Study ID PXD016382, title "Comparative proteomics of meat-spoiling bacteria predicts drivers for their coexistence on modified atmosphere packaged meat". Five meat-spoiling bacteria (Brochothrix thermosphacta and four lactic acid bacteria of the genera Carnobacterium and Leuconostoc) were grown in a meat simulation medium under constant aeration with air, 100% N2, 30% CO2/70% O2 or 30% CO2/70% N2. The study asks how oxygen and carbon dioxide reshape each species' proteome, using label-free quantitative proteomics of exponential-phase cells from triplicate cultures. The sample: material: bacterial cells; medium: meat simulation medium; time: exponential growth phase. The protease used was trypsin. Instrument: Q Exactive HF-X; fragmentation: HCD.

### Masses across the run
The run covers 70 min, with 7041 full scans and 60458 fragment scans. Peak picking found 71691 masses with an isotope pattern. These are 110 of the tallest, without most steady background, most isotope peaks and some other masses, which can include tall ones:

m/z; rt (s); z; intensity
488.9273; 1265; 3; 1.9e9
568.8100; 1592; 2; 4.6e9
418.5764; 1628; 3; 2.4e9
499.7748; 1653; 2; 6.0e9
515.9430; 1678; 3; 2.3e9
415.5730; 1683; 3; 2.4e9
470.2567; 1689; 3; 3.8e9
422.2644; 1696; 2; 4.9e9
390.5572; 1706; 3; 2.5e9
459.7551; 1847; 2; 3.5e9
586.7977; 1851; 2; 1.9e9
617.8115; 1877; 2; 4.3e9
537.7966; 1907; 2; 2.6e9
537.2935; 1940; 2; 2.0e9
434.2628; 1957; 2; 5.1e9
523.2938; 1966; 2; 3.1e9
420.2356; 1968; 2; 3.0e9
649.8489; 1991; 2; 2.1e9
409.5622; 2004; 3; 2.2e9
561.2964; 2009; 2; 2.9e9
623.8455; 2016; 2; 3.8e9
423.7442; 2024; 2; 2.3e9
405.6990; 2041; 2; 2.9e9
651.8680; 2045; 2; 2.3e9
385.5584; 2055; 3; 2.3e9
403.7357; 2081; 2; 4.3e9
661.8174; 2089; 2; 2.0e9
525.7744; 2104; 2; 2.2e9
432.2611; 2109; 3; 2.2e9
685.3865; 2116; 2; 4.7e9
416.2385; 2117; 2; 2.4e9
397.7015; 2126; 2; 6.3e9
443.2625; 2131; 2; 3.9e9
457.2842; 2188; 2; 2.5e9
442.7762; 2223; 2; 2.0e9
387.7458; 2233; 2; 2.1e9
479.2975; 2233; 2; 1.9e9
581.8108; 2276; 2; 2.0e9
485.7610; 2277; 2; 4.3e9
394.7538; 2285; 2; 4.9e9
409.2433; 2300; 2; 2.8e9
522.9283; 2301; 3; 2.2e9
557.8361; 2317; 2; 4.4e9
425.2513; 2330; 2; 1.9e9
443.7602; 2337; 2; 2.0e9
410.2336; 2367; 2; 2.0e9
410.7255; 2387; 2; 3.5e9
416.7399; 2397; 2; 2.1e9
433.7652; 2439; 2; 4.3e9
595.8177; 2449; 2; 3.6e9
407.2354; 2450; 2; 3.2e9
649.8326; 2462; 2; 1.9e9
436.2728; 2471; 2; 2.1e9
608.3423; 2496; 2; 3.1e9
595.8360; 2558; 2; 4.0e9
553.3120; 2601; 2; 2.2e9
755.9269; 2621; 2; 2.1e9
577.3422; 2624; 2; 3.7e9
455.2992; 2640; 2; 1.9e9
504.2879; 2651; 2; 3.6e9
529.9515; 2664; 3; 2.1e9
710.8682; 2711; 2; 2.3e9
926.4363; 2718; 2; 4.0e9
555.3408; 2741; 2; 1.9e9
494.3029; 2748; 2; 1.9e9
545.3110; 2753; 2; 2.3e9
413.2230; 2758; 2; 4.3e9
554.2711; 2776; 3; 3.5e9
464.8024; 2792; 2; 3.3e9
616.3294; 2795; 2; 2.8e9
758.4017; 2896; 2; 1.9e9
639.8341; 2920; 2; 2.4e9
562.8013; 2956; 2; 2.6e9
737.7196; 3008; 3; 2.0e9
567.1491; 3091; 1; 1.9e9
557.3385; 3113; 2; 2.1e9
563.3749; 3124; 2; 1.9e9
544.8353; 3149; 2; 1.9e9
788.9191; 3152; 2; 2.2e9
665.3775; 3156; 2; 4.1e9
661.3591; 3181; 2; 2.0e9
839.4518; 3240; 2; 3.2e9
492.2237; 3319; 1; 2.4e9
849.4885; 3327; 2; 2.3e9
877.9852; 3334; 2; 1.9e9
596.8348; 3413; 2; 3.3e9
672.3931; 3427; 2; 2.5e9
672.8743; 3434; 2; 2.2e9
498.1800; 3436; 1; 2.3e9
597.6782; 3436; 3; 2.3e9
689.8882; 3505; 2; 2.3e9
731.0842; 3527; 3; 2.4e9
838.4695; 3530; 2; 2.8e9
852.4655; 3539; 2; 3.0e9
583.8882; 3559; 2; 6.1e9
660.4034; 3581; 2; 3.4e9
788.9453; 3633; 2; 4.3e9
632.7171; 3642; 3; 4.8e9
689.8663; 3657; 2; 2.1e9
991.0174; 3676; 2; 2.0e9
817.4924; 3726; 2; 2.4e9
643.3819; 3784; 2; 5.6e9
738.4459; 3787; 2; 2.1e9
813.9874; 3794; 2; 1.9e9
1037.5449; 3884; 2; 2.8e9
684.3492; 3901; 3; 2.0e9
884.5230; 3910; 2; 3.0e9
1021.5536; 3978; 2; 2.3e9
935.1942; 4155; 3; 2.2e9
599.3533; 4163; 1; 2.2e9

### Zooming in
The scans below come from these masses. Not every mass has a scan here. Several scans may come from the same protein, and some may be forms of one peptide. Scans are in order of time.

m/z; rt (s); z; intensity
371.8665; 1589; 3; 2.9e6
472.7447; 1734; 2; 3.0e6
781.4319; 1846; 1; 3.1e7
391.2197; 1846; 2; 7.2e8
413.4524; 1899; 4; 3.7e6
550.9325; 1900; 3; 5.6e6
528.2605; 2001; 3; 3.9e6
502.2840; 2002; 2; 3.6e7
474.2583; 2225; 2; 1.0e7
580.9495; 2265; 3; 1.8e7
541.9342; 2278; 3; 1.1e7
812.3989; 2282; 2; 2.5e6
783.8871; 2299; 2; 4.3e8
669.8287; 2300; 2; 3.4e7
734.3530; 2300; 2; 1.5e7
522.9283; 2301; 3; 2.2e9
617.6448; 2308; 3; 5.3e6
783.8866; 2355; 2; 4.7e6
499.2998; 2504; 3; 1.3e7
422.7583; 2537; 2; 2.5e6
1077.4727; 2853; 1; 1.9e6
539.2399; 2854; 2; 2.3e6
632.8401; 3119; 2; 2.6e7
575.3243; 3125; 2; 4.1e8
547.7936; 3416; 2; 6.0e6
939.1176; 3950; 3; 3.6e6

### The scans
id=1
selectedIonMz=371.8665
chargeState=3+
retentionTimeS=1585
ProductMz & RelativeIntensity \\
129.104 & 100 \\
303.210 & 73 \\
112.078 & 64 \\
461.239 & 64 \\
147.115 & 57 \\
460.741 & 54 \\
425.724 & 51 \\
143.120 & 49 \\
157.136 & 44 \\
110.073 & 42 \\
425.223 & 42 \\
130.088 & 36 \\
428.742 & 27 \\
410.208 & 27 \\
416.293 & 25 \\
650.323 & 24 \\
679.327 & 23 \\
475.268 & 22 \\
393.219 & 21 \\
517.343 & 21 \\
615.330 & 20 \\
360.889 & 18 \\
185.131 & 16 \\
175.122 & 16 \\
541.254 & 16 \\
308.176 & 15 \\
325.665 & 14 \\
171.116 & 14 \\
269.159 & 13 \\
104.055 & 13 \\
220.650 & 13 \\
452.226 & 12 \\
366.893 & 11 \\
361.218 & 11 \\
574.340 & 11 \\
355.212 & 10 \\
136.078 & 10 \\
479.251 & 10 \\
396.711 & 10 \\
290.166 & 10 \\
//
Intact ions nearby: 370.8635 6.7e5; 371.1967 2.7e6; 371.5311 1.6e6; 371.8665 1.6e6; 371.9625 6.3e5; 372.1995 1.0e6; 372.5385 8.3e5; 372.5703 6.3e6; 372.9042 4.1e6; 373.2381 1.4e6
Fragment ions: no ion series assigned
Suggested sequence: unassigned

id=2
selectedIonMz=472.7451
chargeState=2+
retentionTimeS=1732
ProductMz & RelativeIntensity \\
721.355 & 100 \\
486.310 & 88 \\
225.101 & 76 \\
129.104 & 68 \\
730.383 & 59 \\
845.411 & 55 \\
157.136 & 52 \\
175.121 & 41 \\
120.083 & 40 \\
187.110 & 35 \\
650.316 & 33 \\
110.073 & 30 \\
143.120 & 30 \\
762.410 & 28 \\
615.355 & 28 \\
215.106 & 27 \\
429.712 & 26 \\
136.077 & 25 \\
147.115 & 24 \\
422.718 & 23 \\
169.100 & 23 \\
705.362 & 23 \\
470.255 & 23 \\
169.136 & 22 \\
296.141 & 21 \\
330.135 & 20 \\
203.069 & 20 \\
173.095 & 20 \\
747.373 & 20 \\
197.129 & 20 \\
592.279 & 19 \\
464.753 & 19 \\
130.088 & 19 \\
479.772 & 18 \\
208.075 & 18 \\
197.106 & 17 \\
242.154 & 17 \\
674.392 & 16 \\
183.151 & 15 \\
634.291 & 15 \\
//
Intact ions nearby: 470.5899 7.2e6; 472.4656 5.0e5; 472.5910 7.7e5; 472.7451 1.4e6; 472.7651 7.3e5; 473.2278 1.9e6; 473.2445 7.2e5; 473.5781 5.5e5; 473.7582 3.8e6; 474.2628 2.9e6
Fragment ions: {"175.12": "y1", "486.31": "y4", "615.36": "y5", "730.38": "y6", "845.41": "y7", "215.11": "b2", "330.14": "b3", "187.11": "a2"}
Suggested sequence: VDDEPITR 99%
Protein: Response regulator (eutV, A0A1D2L2J6)

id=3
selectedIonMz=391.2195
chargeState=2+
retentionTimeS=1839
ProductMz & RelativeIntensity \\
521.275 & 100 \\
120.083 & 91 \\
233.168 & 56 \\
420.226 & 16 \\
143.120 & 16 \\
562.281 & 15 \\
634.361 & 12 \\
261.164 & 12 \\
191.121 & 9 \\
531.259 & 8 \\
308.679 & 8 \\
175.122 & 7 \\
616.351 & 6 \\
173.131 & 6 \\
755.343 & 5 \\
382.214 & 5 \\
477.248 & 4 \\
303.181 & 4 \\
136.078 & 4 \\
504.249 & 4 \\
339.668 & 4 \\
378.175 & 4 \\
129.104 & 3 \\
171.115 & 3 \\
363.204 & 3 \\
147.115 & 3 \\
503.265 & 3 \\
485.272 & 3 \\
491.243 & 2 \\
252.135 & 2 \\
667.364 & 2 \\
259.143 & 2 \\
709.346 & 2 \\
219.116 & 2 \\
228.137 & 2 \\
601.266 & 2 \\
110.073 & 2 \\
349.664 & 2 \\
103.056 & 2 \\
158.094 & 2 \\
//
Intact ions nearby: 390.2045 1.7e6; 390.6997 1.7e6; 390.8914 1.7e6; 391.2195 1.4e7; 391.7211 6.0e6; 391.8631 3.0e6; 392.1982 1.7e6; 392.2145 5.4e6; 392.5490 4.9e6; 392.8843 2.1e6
Fragment ions: {"175.12": "y1", "363.20": "y3", "420.23": "y4", "521.28": "y5", "634.36": "y6", "261.16": "b2", "158.09": "y1-NH3", "259.14": "y2-NH3", "503.27": "y5-H2O", "504.25": "y5-NH3", "252.14": "y5-H2O++", "616.35": "y6-H2O", "308.68": "y6-H2O++", "233.17": "a2", "382.21": "prec-H2O++", "120.08": "F immonium"}
Suggested sequence: FLTGSTR 99%
Protein: Large ribosomal subunit protein bL31B (rpmE2, A0A1D2LJ72)

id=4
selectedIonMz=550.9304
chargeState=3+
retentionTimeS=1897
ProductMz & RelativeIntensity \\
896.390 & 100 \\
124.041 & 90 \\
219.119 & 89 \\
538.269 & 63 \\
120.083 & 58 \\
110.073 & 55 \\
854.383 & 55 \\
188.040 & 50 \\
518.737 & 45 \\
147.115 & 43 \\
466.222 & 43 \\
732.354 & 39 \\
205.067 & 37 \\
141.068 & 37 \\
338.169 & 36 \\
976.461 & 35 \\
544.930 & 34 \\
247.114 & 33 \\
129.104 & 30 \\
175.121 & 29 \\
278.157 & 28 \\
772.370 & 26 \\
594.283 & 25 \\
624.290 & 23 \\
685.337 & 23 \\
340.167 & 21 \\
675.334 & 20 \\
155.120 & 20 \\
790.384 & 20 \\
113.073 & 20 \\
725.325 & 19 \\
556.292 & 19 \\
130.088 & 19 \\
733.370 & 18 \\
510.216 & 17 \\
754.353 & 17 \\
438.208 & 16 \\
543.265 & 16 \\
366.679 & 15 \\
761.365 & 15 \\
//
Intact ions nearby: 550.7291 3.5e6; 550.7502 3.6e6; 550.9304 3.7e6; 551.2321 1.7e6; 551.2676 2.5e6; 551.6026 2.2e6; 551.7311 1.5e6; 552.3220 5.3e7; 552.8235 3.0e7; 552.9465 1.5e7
Fragment ions: {"175.12": "y1", "538.27": "y4", "675.33": "y5", "338.17": "y5++", "732.35": "y6", "366.68": "y6++", "790.38": "y13++", "556.29": "b5", "685.34": "b6", "772.37": "b7", "976.46": "b9", "340.17": "b3-NH3", "754.35": "b7-H2O", "544.93": "prec-H2O+++", "110.07": "H immonium", "120.08": "F immonium"}
Suggested sequence: AREQAESFGHSFER 90%
Protein: Endoribonuclease YbeY (rnrY, A0A1D2KAJ2)
Likely also present: GM[Oxidation]GNMQGMMK, charge 2, m/z 550.73; its peaks: y1 147.12, b2 205.07, y2 278.16, y4 466.22, y5 594.28, y6 725.33, y8 896.39

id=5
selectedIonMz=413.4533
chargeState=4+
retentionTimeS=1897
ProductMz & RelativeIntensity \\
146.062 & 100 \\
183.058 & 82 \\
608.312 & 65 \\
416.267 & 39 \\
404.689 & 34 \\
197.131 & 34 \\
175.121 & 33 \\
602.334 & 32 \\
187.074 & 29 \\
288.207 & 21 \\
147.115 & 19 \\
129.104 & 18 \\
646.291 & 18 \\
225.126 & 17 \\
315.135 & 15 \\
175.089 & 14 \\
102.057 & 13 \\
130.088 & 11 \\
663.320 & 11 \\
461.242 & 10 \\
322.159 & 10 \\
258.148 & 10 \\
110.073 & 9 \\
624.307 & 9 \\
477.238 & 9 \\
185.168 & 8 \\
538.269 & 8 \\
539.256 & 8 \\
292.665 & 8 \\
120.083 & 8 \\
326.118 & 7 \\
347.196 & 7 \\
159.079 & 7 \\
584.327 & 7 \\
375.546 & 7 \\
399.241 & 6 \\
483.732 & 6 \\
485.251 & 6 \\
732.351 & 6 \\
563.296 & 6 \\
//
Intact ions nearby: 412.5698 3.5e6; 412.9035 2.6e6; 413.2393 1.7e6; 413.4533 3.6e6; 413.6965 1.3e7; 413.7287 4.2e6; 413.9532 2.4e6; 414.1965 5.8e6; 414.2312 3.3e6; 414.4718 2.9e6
Same neutral mass as scan 4, in a different charge state and at about the same time. Shared peaks include that scan's y1, y4 and y6.
Fragment ions: {"175.12": "y1", "538.27": "y4", "732.35": "y6", "483.73": "y8++", "485.25": "b4", "102.06": "E immonium", "110.07": "H immonium", "120.08": "F immonium"}
Suggested sequence: AREQAESFGHSFER 90%
Protein: Endoribonuclease YbeY (rnrY, A0A1D2KAJ2)

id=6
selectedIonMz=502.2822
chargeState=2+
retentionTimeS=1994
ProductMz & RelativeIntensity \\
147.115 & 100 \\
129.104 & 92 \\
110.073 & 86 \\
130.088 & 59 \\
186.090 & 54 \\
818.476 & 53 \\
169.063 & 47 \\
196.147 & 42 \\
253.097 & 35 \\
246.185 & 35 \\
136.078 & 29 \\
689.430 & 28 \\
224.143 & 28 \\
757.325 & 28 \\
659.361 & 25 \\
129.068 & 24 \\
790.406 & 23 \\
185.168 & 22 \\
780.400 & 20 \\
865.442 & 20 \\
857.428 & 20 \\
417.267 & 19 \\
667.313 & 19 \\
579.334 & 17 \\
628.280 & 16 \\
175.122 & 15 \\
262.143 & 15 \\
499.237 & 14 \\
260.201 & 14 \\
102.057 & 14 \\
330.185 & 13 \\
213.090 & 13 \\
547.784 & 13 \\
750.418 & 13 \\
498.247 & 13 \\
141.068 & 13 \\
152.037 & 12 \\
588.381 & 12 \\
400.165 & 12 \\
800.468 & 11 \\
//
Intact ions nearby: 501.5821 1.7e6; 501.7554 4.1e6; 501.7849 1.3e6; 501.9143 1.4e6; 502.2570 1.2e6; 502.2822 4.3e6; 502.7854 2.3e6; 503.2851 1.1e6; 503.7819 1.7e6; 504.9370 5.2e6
Fragment ions: {"147.12": "y1", "260.20": "y2", "588.38": "y5", "689.43": "y6", "818.48": "y7", "186.09": "b2", "129.10": "y1-H2O", "130.09": "y1-NH3", "800.47": "y7-H2O", "169.06": "b2-NH3", "102.06": "E immonium"}
Suggested sequence: GQETTNLIK 99%
Protein: Response regulator (eutV, A0A1D2L2J6)

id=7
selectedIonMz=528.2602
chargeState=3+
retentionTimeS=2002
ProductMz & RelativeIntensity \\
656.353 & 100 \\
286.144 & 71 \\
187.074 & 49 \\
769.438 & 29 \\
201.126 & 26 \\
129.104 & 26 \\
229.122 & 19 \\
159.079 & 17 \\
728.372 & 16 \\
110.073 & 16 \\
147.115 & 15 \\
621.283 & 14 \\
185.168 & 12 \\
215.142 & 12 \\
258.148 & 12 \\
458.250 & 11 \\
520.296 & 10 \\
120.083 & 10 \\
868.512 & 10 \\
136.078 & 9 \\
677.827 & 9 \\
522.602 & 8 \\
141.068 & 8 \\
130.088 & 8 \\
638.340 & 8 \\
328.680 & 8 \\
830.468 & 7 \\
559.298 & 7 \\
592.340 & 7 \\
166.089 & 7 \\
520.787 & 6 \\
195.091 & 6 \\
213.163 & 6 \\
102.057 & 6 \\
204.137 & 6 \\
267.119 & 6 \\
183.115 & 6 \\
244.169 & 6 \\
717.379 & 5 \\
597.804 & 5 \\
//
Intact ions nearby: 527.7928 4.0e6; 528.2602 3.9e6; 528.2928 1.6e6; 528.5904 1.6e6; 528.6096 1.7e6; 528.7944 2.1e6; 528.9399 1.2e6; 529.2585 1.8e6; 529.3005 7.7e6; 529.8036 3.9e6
Fragment ions: {"147.12": "y1", "204.14": "y2", "728.37": "y6", "621.28": "y11++", "677.83": "y12++", "229.12": "b2", "129.10": "y1-H2O", "130.09": "y1-NH3", "201.13": "a2", "102.06": "E immonium", "110.07": "H immonium", "120.08": "F immonium", "136.08": "Y immonium"}
Suggested sequence: VEISSDSHP[Oxidation]FYTGK 35%
Protein: Large ribosomal subunit protein bL31B (rpmE2, A0A1D2LJ72), if the peptide is right

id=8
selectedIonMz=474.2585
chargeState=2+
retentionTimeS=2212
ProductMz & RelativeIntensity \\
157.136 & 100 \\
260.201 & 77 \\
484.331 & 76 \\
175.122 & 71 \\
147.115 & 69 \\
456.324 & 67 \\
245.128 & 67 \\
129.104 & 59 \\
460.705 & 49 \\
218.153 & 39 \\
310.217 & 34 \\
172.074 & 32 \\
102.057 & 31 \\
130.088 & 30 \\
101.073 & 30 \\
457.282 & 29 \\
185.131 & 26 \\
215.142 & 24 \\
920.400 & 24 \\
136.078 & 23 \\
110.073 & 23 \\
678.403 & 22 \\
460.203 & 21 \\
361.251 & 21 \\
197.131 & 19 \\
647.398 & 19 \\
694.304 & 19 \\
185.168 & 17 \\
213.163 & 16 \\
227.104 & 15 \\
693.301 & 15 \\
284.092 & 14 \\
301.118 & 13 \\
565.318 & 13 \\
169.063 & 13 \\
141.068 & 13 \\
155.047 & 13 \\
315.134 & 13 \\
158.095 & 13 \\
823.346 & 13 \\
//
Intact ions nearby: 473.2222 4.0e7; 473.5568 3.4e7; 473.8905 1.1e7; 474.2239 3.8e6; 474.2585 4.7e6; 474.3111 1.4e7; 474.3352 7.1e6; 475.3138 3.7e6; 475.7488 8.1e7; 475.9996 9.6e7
Fragment ions: {"175.12": "y1", "484.33": "y4", "647.40": "y5", "172.07": "b2", "301.12": "b3", "158.10": "y1-NH3", "155.05": "b2-NH3", "284.09": "b3-NH3", "310.22": "int(PVI)", "102.06": "E immonium", "136.08": "Y immonium"}
Suggested sequence: GNEYPVIR 98%
Protein: Large ribosomal subunit protein bL31B (rpmE2, A0A1D2LJ72)

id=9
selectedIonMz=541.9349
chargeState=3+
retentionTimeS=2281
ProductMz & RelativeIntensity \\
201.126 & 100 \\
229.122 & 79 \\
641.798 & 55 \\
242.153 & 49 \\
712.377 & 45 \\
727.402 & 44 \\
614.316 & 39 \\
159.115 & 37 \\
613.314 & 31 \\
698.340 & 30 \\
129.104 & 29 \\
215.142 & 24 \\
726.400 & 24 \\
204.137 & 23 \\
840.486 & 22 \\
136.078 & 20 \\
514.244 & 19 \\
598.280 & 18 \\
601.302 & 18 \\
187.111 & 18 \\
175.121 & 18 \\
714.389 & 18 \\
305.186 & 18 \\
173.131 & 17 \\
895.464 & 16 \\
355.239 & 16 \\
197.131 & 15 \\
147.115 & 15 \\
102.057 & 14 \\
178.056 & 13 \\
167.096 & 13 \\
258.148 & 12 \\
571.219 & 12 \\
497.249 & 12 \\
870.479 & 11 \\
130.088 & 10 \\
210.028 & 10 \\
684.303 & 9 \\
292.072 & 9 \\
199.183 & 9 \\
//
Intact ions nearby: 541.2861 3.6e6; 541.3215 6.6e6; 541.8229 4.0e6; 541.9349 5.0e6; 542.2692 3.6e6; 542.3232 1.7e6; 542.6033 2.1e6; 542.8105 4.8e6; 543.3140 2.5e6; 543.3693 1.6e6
Fragment ions: {"147.12": "y1", "204.14": "y2", "305.19": "y3", "712.38": "y6", "497.25": "y8++", "598.28": "y10++", "641.80": "y11++", "698.34": "y12++", "229.12": "b2", "129.10": "y1-H2O", "130.09": "y1-NH3", "187.11": "y2-NH3", "201.13": "a2", "102.06": "E immonium", "136.08": "Y immonium"}
Suggested sequence: VEISSDSH[Carbamidomethyl]PFYTGK 70%
Protein: Large ribosomal subunit protein bL31B (rpmE2, A0A1D2LJ72), if the peptide is right

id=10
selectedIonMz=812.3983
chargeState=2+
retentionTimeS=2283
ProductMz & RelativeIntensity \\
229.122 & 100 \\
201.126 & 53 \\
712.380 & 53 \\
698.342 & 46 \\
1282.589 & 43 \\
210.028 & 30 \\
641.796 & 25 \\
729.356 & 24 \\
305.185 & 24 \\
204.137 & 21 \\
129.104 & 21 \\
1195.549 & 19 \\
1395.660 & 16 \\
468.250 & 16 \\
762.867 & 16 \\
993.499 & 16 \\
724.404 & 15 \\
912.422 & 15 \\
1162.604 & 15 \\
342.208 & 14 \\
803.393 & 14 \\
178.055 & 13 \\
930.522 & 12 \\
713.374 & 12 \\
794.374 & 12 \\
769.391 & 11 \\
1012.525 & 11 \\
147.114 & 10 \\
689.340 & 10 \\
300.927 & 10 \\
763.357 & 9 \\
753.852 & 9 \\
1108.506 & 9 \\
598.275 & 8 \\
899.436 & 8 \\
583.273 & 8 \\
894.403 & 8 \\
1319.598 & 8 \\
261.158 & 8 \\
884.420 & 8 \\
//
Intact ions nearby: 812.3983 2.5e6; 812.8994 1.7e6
Fragment ions: {"147.11": "y1", "204.14": "y2", "305.19": "y3", "468.25": "y4", "712.38": "y6", "993.50": "y8", "1108.51": "y9", "1195.55": "y10", "598.28": "y10++", "1282.59": "y11", "641.80": "y11++", "1395.66": "y12", "698.34": "y12++", "762.87": "y13++", "229.12": "b2", "342.21": "b3", "912.42": "b8", "1319.60": "b11", "129.10": "y1-H2O", "689.34": "y12-H2O++", "753.85": "y13-H2O++", "894.40": "b8-H2O", "201.13": "a2", "884.42": "a8", "803.39": "prec-H2O++"}
Suggested sequence: VEISSDSH[Carbamidomethyl]PFYTGK 75%
Protein: Large ribosomal subunit protein bL31B (rpmE2, A0A1D2LJ72), if the peptide is right

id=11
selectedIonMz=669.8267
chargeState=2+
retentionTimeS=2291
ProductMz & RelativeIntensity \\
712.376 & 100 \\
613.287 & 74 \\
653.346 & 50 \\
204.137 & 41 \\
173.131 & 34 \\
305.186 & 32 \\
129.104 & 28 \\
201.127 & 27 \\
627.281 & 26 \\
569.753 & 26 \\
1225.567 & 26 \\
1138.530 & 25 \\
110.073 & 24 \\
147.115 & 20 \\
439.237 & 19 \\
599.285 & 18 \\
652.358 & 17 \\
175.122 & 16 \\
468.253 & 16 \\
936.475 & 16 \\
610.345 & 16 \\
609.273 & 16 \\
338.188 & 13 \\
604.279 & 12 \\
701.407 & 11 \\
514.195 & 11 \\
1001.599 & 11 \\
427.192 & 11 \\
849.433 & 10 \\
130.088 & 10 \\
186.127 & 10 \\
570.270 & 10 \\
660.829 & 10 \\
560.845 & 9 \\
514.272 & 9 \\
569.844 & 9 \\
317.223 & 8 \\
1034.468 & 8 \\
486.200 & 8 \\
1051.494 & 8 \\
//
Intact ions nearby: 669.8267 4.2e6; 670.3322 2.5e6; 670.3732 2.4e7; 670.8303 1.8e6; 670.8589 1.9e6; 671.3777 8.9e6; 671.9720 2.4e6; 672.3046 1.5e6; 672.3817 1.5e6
Fragment ions: {"147.12": "y1", "204.14": "y2", "305.19": "y3", "468.25": "y4", "712.38": "y6", "849.43": "y7", "936.48": "y8", "1051.49": "y9", "1138.53": "y10", "1225.57": "y11", "613.29": "y11++", "201.13": "b2", "627.28": "b6", "1034.47": "b9", "129.10": "y1-H2O", "130.09": "y1-NH3", "186.13": "y2-H2O", "604.28": "y11-H2O++", "609.27": "b6-H2O", "173.13": "a2", "599.29": "a6", "660.83": "prec-H2O++", "110.07": "H immonium"}
Suggested sequence: ISSDSHPFYTGK 99%
Protein: Large ribosomal subunit protein bL31B (rpmE2, A0A1D2LJ72)

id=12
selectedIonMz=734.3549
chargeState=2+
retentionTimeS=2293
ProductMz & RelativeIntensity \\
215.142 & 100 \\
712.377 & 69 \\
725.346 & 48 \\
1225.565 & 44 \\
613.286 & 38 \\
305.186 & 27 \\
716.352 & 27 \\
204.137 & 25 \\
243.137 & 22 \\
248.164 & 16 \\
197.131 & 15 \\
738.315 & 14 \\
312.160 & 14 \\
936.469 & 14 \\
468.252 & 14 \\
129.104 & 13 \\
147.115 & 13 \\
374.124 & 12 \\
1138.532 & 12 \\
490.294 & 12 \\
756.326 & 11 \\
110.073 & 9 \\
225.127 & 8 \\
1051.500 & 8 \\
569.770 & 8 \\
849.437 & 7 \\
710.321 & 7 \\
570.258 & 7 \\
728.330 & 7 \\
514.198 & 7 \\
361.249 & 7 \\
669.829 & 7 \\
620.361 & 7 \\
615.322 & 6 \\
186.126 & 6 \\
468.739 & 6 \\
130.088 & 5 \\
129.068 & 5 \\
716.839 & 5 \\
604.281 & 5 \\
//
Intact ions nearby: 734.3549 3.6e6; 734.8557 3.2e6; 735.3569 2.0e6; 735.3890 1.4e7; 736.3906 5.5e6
Relative to scan 11, this peptide measures about 129.06 Da heavier. The two peak together, so the shorter may have broken off the longer in the ion source. The peaks in common include scan 11's y4, y6, y7, y8, y9, y10, y11 and y11++. Shifted by that mass: that scan's b6 to 756.33 (b7 here).
Fragment ions: {"147.12": "y1", "204.14": "y2", "305.19": "y3", "468.25": "y4", "615.32": "y5", "712.38": "y6", "849.44": "y7", "936.47": "y8", "468.74": "y8++", "1051.50": "y9", "1138.53": "y10", "569.77": "y10++", "1225.57": "y11", "613.29": "y11++", "669.83": "y12++", "243.14": "b2", "756.33": "b7", "129.10": "y1-H2O", "130.09": "y1-NH3", "186.13": "y2-H2O", "604.28": "y11-H2O++", "225.13": "b2-H2O", "312.16": "b3-H2O", "738.32": "b7-H2O", "215.14": "a2", "728.33": "a7", "725.35": "prec-H2O++", "110.07": "H immonium"}
Suggested sequence: EISSDSHPFYTGK 99%
Protein: Large ribosomal subunit protein bL31B (rpmE2, A0A1D2LJ72)

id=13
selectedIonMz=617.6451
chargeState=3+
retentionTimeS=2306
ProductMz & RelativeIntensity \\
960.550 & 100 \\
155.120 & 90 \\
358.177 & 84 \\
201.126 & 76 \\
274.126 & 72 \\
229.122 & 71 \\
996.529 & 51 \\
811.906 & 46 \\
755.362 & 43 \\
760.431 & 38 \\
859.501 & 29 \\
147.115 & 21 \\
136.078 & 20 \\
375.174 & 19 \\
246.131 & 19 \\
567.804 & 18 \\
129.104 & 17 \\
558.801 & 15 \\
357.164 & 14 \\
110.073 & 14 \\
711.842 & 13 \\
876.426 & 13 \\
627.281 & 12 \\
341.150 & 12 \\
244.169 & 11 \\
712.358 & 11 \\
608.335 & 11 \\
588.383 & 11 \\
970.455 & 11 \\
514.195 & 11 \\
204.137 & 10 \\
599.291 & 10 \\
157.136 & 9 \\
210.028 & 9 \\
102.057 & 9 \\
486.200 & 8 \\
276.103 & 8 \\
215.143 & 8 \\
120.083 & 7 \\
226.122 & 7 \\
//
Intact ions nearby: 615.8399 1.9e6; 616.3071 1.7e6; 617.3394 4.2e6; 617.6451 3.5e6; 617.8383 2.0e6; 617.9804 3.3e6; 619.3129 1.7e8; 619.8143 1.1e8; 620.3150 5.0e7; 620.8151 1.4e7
Fragment ions: {"147.12": "y1", "996.53": "y8", "711.84": "y12++", "755.36": "y13++", "811.91": "y14++", "876.43": "y15++", "229.12": "b2", "129.10": "y1-H2O", "201.13": "a2", "102.06": "E immonium", "110.07": "H immonium", "120.08": "F immonium", "136.08": "Y immonium"}
Suggested sequence: VEISSDSHPFYT[Formyl]GKQK 35%
Protein: Large ribosomal subunit protein bL31B (rpmE2, A0A1D2LJ72), if the peptide is right

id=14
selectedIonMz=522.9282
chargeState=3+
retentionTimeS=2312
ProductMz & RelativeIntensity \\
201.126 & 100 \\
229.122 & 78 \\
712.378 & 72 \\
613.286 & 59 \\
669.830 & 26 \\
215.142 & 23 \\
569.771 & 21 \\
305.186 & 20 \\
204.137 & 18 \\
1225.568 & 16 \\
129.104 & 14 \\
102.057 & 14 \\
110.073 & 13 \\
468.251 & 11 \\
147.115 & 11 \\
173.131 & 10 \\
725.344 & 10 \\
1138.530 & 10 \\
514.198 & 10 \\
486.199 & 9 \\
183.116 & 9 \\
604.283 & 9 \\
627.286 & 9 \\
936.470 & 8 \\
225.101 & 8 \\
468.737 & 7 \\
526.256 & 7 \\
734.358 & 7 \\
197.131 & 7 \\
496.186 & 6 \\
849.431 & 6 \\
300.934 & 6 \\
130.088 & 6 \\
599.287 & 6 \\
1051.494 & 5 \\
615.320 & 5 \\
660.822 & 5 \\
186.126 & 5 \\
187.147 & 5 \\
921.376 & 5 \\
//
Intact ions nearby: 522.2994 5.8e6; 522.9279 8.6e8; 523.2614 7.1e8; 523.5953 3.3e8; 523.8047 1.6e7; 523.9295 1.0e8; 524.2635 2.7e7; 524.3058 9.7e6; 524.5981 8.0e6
Relative to scan 12, the neutral mass is about 99.07 Da heavier. The two peak together, so the shorter may have broken off the longer in the ion source. The peaks in common include scan 12's y8, y8++, y9, y10, y10++, y11, y11++ and y12++.
Fragment ions: {"147.12": "y1", "204.14": "y2", "305.19": "y3", "468.25": "y4", "615.32": "y5", "712.38": "y6", "849.43": "y7", "936.47": "y8", "468.74": "y8++", "1051.49": "y9", "526.26": "y9++", "1138.53": "y10", "569.77": "y10++", "1225.57": "y11", "613.29": "y11++", "669.83": "y12++", "734.36": "y13++", "229.12": "b2", "129.10": "y1-H2O", "130.09": "y1-NH3", "186.13": "y2-H2O", "604.28": "y11-H2O++", "660.82": "y12-H2O++", "725.34": "y13-H2O++", "201.13": "a2", "225.10": "int(SH)", "102.06": "E immonium", "110.07": "H immonium"}
Suggested sequence: VEISSDSHPFYTGK 99%
Protein: Large ribosomal subunit protein bL31B (rpmE2, A0A1D2LJ72)

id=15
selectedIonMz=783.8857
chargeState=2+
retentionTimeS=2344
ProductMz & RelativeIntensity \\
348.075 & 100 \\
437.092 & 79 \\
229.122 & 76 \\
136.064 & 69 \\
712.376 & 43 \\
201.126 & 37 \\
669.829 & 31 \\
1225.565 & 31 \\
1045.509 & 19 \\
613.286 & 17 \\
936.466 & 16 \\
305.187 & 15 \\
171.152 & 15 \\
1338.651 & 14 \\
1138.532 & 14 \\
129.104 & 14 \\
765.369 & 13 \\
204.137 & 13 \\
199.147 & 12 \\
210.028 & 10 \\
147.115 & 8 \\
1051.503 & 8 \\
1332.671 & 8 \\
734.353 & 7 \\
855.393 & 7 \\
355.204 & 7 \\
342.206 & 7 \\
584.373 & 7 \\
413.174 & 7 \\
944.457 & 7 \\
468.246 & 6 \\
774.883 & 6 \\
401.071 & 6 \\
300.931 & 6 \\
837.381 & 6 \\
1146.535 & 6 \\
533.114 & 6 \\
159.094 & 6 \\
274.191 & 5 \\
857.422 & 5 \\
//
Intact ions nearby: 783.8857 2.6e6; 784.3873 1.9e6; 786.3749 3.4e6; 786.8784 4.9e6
Same neutral mass as scan 14, at another charge. Recurring here: scan 14's y6, y8, y9, y10, y11, y11++, y12++ and y13++.
Fragment ions: {"147.12": "y1", "204.14": "y2", "305.19": "y3", "712.38": "y6", "936.47": "y8", "1051.50": "y9", "1138.53": "y10", "1225.57": "y11", "613.29": "y11++", "1338.65": "y12", "669.83": "y12++", "734.35": "y13++", "229.12": "b2", "342.21": "b3", "855.39": "b8", "129.10": "y1-H2O", "837.38": "b8-H2O", "201.13": "a2", "774.88": "prec-H2O++"}
Suggested sequence: VEISSDSHPFYTGK 99%
Protein: Large ribosomal subunit protein bL31B (rpmE2, A0A1D2LJ72)

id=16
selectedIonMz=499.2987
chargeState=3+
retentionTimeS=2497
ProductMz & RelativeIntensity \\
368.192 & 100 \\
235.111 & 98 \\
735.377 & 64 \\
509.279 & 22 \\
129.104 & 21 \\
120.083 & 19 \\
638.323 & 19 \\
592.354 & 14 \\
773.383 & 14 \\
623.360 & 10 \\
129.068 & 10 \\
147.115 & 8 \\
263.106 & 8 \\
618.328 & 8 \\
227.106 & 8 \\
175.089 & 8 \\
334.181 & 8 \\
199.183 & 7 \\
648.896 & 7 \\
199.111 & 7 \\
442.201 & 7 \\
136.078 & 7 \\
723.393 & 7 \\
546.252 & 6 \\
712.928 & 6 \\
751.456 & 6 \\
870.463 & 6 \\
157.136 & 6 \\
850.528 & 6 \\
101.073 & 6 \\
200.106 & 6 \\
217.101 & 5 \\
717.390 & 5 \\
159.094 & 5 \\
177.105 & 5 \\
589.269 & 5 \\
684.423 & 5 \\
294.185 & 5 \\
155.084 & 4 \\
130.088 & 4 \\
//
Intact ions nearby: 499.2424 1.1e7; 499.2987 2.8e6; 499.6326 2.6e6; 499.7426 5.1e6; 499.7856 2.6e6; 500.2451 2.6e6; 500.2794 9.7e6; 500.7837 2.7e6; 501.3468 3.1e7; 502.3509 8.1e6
Fragment ions: {"147.12": "y1", "623.36": "y5", "751.46": "y6", "850.53": "y7", "592.35": "y10++", "648.90": "y11++", "712.93": "y13++", "129.07": "b2", "200.11": "b3", "129.10": "y1-H2O", "130.09": "y1-NH3", "509.28": "y4-NH3", "101.07": "a2", "136.08": "Y immonium"}
Suggested sequence: AGAIGYLVKPLHEK 99%
Protein: Response regulator (eutV, A0A1D2L2J6)

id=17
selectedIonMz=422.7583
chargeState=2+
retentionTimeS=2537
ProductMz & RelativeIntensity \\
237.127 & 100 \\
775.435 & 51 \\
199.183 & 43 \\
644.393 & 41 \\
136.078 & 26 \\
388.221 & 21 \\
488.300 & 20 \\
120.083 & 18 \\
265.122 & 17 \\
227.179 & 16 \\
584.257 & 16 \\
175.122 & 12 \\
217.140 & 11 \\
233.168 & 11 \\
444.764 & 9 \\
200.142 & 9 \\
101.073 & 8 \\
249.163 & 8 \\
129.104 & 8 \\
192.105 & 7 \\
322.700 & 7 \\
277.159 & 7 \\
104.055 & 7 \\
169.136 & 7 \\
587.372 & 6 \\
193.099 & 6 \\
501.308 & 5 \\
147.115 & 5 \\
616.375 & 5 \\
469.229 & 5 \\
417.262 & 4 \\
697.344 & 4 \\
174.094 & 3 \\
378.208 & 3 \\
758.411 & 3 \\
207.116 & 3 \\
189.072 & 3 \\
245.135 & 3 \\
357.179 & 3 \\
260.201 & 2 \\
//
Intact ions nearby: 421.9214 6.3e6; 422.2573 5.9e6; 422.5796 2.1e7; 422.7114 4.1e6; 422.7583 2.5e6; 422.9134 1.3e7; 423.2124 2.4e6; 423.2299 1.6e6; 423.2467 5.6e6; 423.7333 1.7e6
Fragment ions: {"147.12": "y1", "260.20": "y2", "616.38": "y5", "357.18": "b3", "200.14": "a2"}
Suggested sequence: NIENIIK isolated at M+1 20%; NINLEIK isolated at M+1 15%
Different peptides fit this precursor.
Protein: Transcription antiterminator BglG (licT, A0A1D2KEQ0), if the peptide is right

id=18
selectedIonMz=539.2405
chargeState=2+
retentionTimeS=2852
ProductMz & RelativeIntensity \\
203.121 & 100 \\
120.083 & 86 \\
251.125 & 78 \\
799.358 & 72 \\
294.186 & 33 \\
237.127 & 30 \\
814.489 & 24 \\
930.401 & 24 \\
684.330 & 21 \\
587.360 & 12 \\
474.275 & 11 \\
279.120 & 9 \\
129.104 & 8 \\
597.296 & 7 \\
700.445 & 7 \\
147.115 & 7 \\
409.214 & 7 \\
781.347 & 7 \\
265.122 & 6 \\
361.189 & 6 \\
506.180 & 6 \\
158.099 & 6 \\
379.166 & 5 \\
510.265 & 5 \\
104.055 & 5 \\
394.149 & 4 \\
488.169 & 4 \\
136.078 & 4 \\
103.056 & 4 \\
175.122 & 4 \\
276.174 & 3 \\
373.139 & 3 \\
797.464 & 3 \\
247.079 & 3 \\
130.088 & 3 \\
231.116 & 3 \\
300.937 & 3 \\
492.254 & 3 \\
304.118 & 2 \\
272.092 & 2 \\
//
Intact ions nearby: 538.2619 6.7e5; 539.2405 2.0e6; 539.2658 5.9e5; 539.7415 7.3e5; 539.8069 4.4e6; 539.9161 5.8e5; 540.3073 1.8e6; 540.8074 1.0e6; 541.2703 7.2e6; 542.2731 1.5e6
Fragment ions: {"147.12": "y1", "294.19": "y2", "409.21": "y3", "510.27": "y4", "597.30": "y5", "684.33": "y6", "799.36": "y7", "930.40": "y8", "279.12": "b2", "394.15": "b3", "129.10": "y1-H2O", "130.09": "y1-NH3", "276.17": "y2-H2O", "492.25": "y4-H2O", "781.35": "y7-H2O", "251.13": "a2", "247.08": "int(MD)", "304.12": "int(STD)", "104.06": "M immonium", "120.08": "F immonium"}
Suggested sequence: FMDSSTDFK 99%
Protein: Large ribosomal subunit protein bL31B (rpmE2, A0A1D2LJ72)

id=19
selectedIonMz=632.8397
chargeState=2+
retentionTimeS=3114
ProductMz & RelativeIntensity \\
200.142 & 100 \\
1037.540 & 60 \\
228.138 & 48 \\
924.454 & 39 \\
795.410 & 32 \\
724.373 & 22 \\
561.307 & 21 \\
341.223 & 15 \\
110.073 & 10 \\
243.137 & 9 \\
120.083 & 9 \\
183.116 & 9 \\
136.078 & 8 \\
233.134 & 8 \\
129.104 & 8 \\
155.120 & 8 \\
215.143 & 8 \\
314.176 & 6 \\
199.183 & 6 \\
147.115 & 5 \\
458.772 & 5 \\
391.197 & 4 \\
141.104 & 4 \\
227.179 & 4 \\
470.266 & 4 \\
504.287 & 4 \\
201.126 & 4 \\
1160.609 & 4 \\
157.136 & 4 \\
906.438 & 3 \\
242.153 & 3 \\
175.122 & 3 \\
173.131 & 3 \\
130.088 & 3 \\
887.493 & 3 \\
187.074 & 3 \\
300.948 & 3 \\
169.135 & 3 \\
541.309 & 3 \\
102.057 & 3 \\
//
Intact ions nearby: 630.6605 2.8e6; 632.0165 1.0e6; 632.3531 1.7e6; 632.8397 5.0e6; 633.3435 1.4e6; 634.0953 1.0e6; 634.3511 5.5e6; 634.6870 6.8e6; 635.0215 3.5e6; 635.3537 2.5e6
Fragment ions: {"391.20": "y3", "504.29": "y4", "561.31": "y5", "724.37": "y6", "795.41": "y7", "924.45": "y8", "1037.54": "y9", "228.14": "b2", "341.22": "b3", "470.27": "b4", "541.31": "b5", "906.44": "y8-H2O", "200.14": "a2", "199.18": "int(IL-CO)", "215.14": "int(LT)", "227.18": "int(IL)", "243.14": "int(LE)", "314.18": "int(LEA)", "102.06": "E immonium", "136.08": "Y immonium"}
Suggested sequence: NILEAYGLTRD 99%
Protein: Endoribonuclease YbeY (rnrY, A0A1D2KAJ2)

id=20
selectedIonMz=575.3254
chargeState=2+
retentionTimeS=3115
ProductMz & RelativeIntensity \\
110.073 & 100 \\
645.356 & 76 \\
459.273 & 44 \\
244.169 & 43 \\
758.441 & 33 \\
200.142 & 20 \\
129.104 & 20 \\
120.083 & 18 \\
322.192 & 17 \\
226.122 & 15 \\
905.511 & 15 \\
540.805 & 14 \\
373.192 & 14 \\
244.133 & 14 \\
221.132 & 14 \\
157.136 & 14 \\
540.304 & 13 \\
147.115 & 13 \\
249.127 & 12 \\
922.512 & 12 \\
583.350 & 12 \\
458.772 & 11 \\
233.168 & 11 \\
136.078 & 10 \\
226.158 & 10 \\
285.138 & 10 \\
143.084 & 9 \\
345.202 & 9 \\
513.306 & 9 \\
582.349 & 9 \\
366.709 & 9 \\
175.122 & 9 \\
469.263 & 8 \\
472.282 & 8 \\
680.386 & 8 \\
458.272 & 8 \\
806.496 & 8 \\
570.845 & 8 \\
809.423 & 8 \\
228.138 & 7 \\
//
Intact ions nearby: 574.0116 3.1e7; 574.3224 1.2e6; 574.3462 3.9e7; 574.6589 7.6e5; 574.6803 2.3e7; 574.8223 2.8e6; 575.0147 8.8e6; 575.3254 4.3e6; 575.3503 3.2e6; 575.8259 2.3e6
Fragment ions: {"175.12": "y1", "459.27": "y5", "645.36": "y6", "758.44": "y7", "905.51": "y8", "143.08": "b2", "244.13": "b3", "226.12": "b3-H2O", "373.19": "b4-H2O", "228.14": "int(AGV)", "120.08": "F immonium"}
Suggested sequence: AATFIWGAGVR isolated at M+1 90%
Protein: Putative NAD-disulfide oxidoreductase (BTBSAS_220014, A0A2X0S4Y5)

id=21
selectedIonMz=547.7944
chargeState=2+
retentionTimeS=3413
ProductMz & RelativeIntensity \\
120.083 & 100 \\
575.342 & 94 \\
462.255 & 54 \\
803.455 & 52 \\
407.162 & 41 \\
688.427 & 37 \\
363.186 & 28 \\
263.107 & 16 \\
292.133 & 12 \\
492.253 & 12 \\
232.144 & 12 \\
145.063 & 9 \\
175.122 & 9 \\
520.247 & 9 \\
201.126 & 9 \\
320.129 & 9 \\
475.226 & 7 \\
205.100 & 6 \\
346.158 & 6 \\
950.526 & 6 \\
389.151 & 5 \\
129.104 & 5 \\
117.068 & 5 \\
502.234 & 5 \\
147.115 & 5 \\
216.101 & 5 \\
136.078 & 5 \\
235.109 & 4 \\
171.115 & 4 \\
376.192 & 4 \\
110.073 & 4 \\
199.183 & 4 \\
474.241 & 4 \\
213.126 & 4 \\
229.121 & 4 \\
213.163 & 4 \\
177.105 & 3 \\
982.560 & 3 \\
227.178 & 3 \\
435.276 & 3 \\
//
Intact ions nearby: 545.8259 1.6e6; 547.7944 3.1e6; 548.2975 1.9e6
Fragment ions: {"175.12": "y1", "232.14": "y2", "363.19": "y3", "462.26": "y4", "575.34": "y5", "688.43": "y6", "803.46": "y7", "950.53": "y8", "145.06": "b2", "292.13": "b3", "407.16": "b4", "520.25": "b5", "346.16": "y3-NH3", "389.15": "b4-H2O", "502.23": "b5-H2O", "117.07": "a2", "492.25": "a5", "177.11": "int(GF-CO)", "199.18": "int(IL-CO)", "201.13": "int(DI-CO)", "205.10": "int(GF)", "213.16": "int(LV)", "227.18": "int(IL)", "229.12": "int(DI)", "235.11": "int(FD-CO)", "263.11": "int(FD)", "320.13": "int(GFD)", "376.19": "int(FDI)", "120.08": "F immonium"}
Suggested sequence: SGFDILVMGR 99%
Protein: Transcription antiterminator BglG (licT, A0A1D2KEQ0)

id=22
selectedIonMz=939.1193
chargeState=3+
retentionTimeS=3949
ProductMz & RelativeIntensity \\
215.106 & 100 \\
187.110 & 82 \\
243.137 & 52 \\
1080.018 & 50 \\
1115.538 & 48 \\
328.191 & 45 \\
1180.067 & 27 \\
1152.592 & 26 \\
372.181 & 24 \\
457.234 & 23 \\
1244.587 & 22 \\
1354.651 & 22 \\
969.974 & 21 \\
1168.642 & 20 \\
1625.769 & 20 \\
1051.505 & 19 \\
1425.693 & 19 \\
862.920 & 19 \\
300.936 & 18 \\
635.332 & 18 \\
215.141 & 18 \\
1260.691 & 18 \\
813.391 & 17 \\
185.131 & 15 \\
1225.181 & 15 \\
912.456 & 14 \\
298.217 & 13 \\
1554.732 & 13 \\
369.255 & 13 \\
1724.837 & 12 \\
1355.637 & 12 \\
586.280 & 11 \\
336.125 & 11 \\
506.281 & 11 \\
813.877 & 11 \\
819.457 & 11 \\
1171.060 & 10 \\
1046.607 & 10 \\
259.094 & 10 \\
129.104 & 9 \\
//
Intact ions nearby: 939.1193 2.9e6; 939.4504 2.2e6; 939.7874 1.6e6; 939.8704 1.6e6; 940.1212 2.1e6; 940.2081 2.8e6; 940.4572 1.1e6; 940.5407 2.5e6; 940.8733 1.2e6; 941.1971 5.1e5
Fragment ions: {"506.28": "y4", "635.33": "y5", "819.46": "y7", "1152.59": "y10", "1354.65": "y12", "1425.69": "y13", "1554.73": "y14", "1625.77": "y15", "813.39": "y15++", "1724.84": "y16", "862.92": "y16++", "912.46": "y17++", "969.97": "y18++", "1051.51": "y19++", "1080.02": "y20++", "1115.54": "y21++", "1180.07": "y22++", "1244.59": "y23++", "215.11": "b2", "328.19": "b3", "457.23": "b4", "586.28": "b5", "129.10": "y1-H2O", "1171.06": "y22-H2O++", "187.11": "a2", "185.13": "int(AI)", "215.14": "int(LE-CO)", "243.14": "int(LE)", "259.09": "int(EE)", "336.13": "int(GYD)", "372.18": "int(LEE)"}
Suggested sequence: DVLEEAGYDVVAEASDGFEAIEAC[Carbamidomethyl]KK 99%
Protein: Response regulator (eutV, A0A1D2L2J6)

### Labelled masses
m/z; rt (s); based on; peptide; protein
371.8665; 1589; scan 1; unknown; -
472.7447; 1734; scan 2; VDDEPITR; eutV
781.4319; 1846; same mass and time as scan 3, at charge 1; FLTGSTR; rpmE2
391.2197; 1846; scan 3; FLTGSTR; rpmE2
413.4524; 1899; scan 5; AREQAESFGHSFER; rnrY
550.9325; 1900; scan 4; AREQAESFGHSFER; rnrY
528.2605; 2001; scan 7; VEISSDSHP[Oxidation]FYTGK (only a guess); rpmE2, if the peptide is right
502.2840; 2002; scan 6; GQETTNLIK; eutV
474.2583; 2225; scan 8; GNEYPVIR; rpmE2
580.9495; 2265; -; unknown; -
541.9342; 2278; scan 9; VEISSDSH[Carbamidomethyl]PFYTGK (uncertain); rpmE2, if the peptide is right
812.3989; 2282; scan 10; VEISSDSH[Carbamidomethyl]PFYTGK (uncertain); rpmE2, if the peptide is right
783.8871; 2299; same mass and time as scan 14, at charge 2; VEISSDSHPFYTGK; rpmE2
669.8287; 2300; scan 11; ISSDSHPFYTGK; rpmE2
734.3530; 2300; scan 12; EISSDSHPFYTGK; rpmE2
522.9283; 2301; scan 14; VEISSDSHPFYTGK; rpmE2
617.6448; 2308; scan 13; VEISSDSHPFYT[Formyl]GKQK (only a guess); rpmE2, if the peptide is right
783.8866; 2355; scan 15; VEISSDSHPFYTGK; rpmE2
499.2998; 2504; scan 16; AGAIGYLVKPLHEK; eutV
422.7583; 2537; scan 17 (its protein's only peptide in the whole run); NIENIIK isolated at M+1 (only a guess); licT, if the peptide is right (rests on one peptide)
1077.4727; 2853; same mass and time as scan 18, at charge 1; FMDSSTDFK; rpmE2
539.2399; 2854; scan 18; FMDSSTDFK; rpmE2
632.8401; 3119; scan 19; NILEAYGLTRD; rnrY
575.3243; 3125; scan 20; AATFIWGAGVR isolated at M+1; Putative NAD-disulfide oxidoreductase (A0A2X0S4Y5)
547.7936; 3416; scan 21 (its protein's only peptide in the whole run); SGFDILVMGR; licT (rests on one peptide)
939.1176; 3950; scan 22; DVLEEAGYDVVAEASDGFEAIEAC[Carbamidomethyl]KK; eutV

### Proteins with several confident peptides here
- Scans 2, 6, 16 and 22: 4 peptides of Response regulator (eutV, A0A1D2L2J6). These scans cover residues 8-15, 20-45, 96-109 and 122-130 of its 190 residues.
- Scans 3, 8, 11, 12, 14, 15 and 18: 6 peptides of Large ribosomal subunit protein bL31B (rpmE2, A0A1D2LJ72). These scans cover residues 14-29 and 40-61 of its 81 residues. Scans 7, 9, 10 and 13 may belong here too.
- Scans 4, 5 and 19: 2 peptides of Endoribonuclease YbeY (rnrY, A0A1D2KAJ2). These scans cover residues 104-117 and 150-160 of its 160 residues.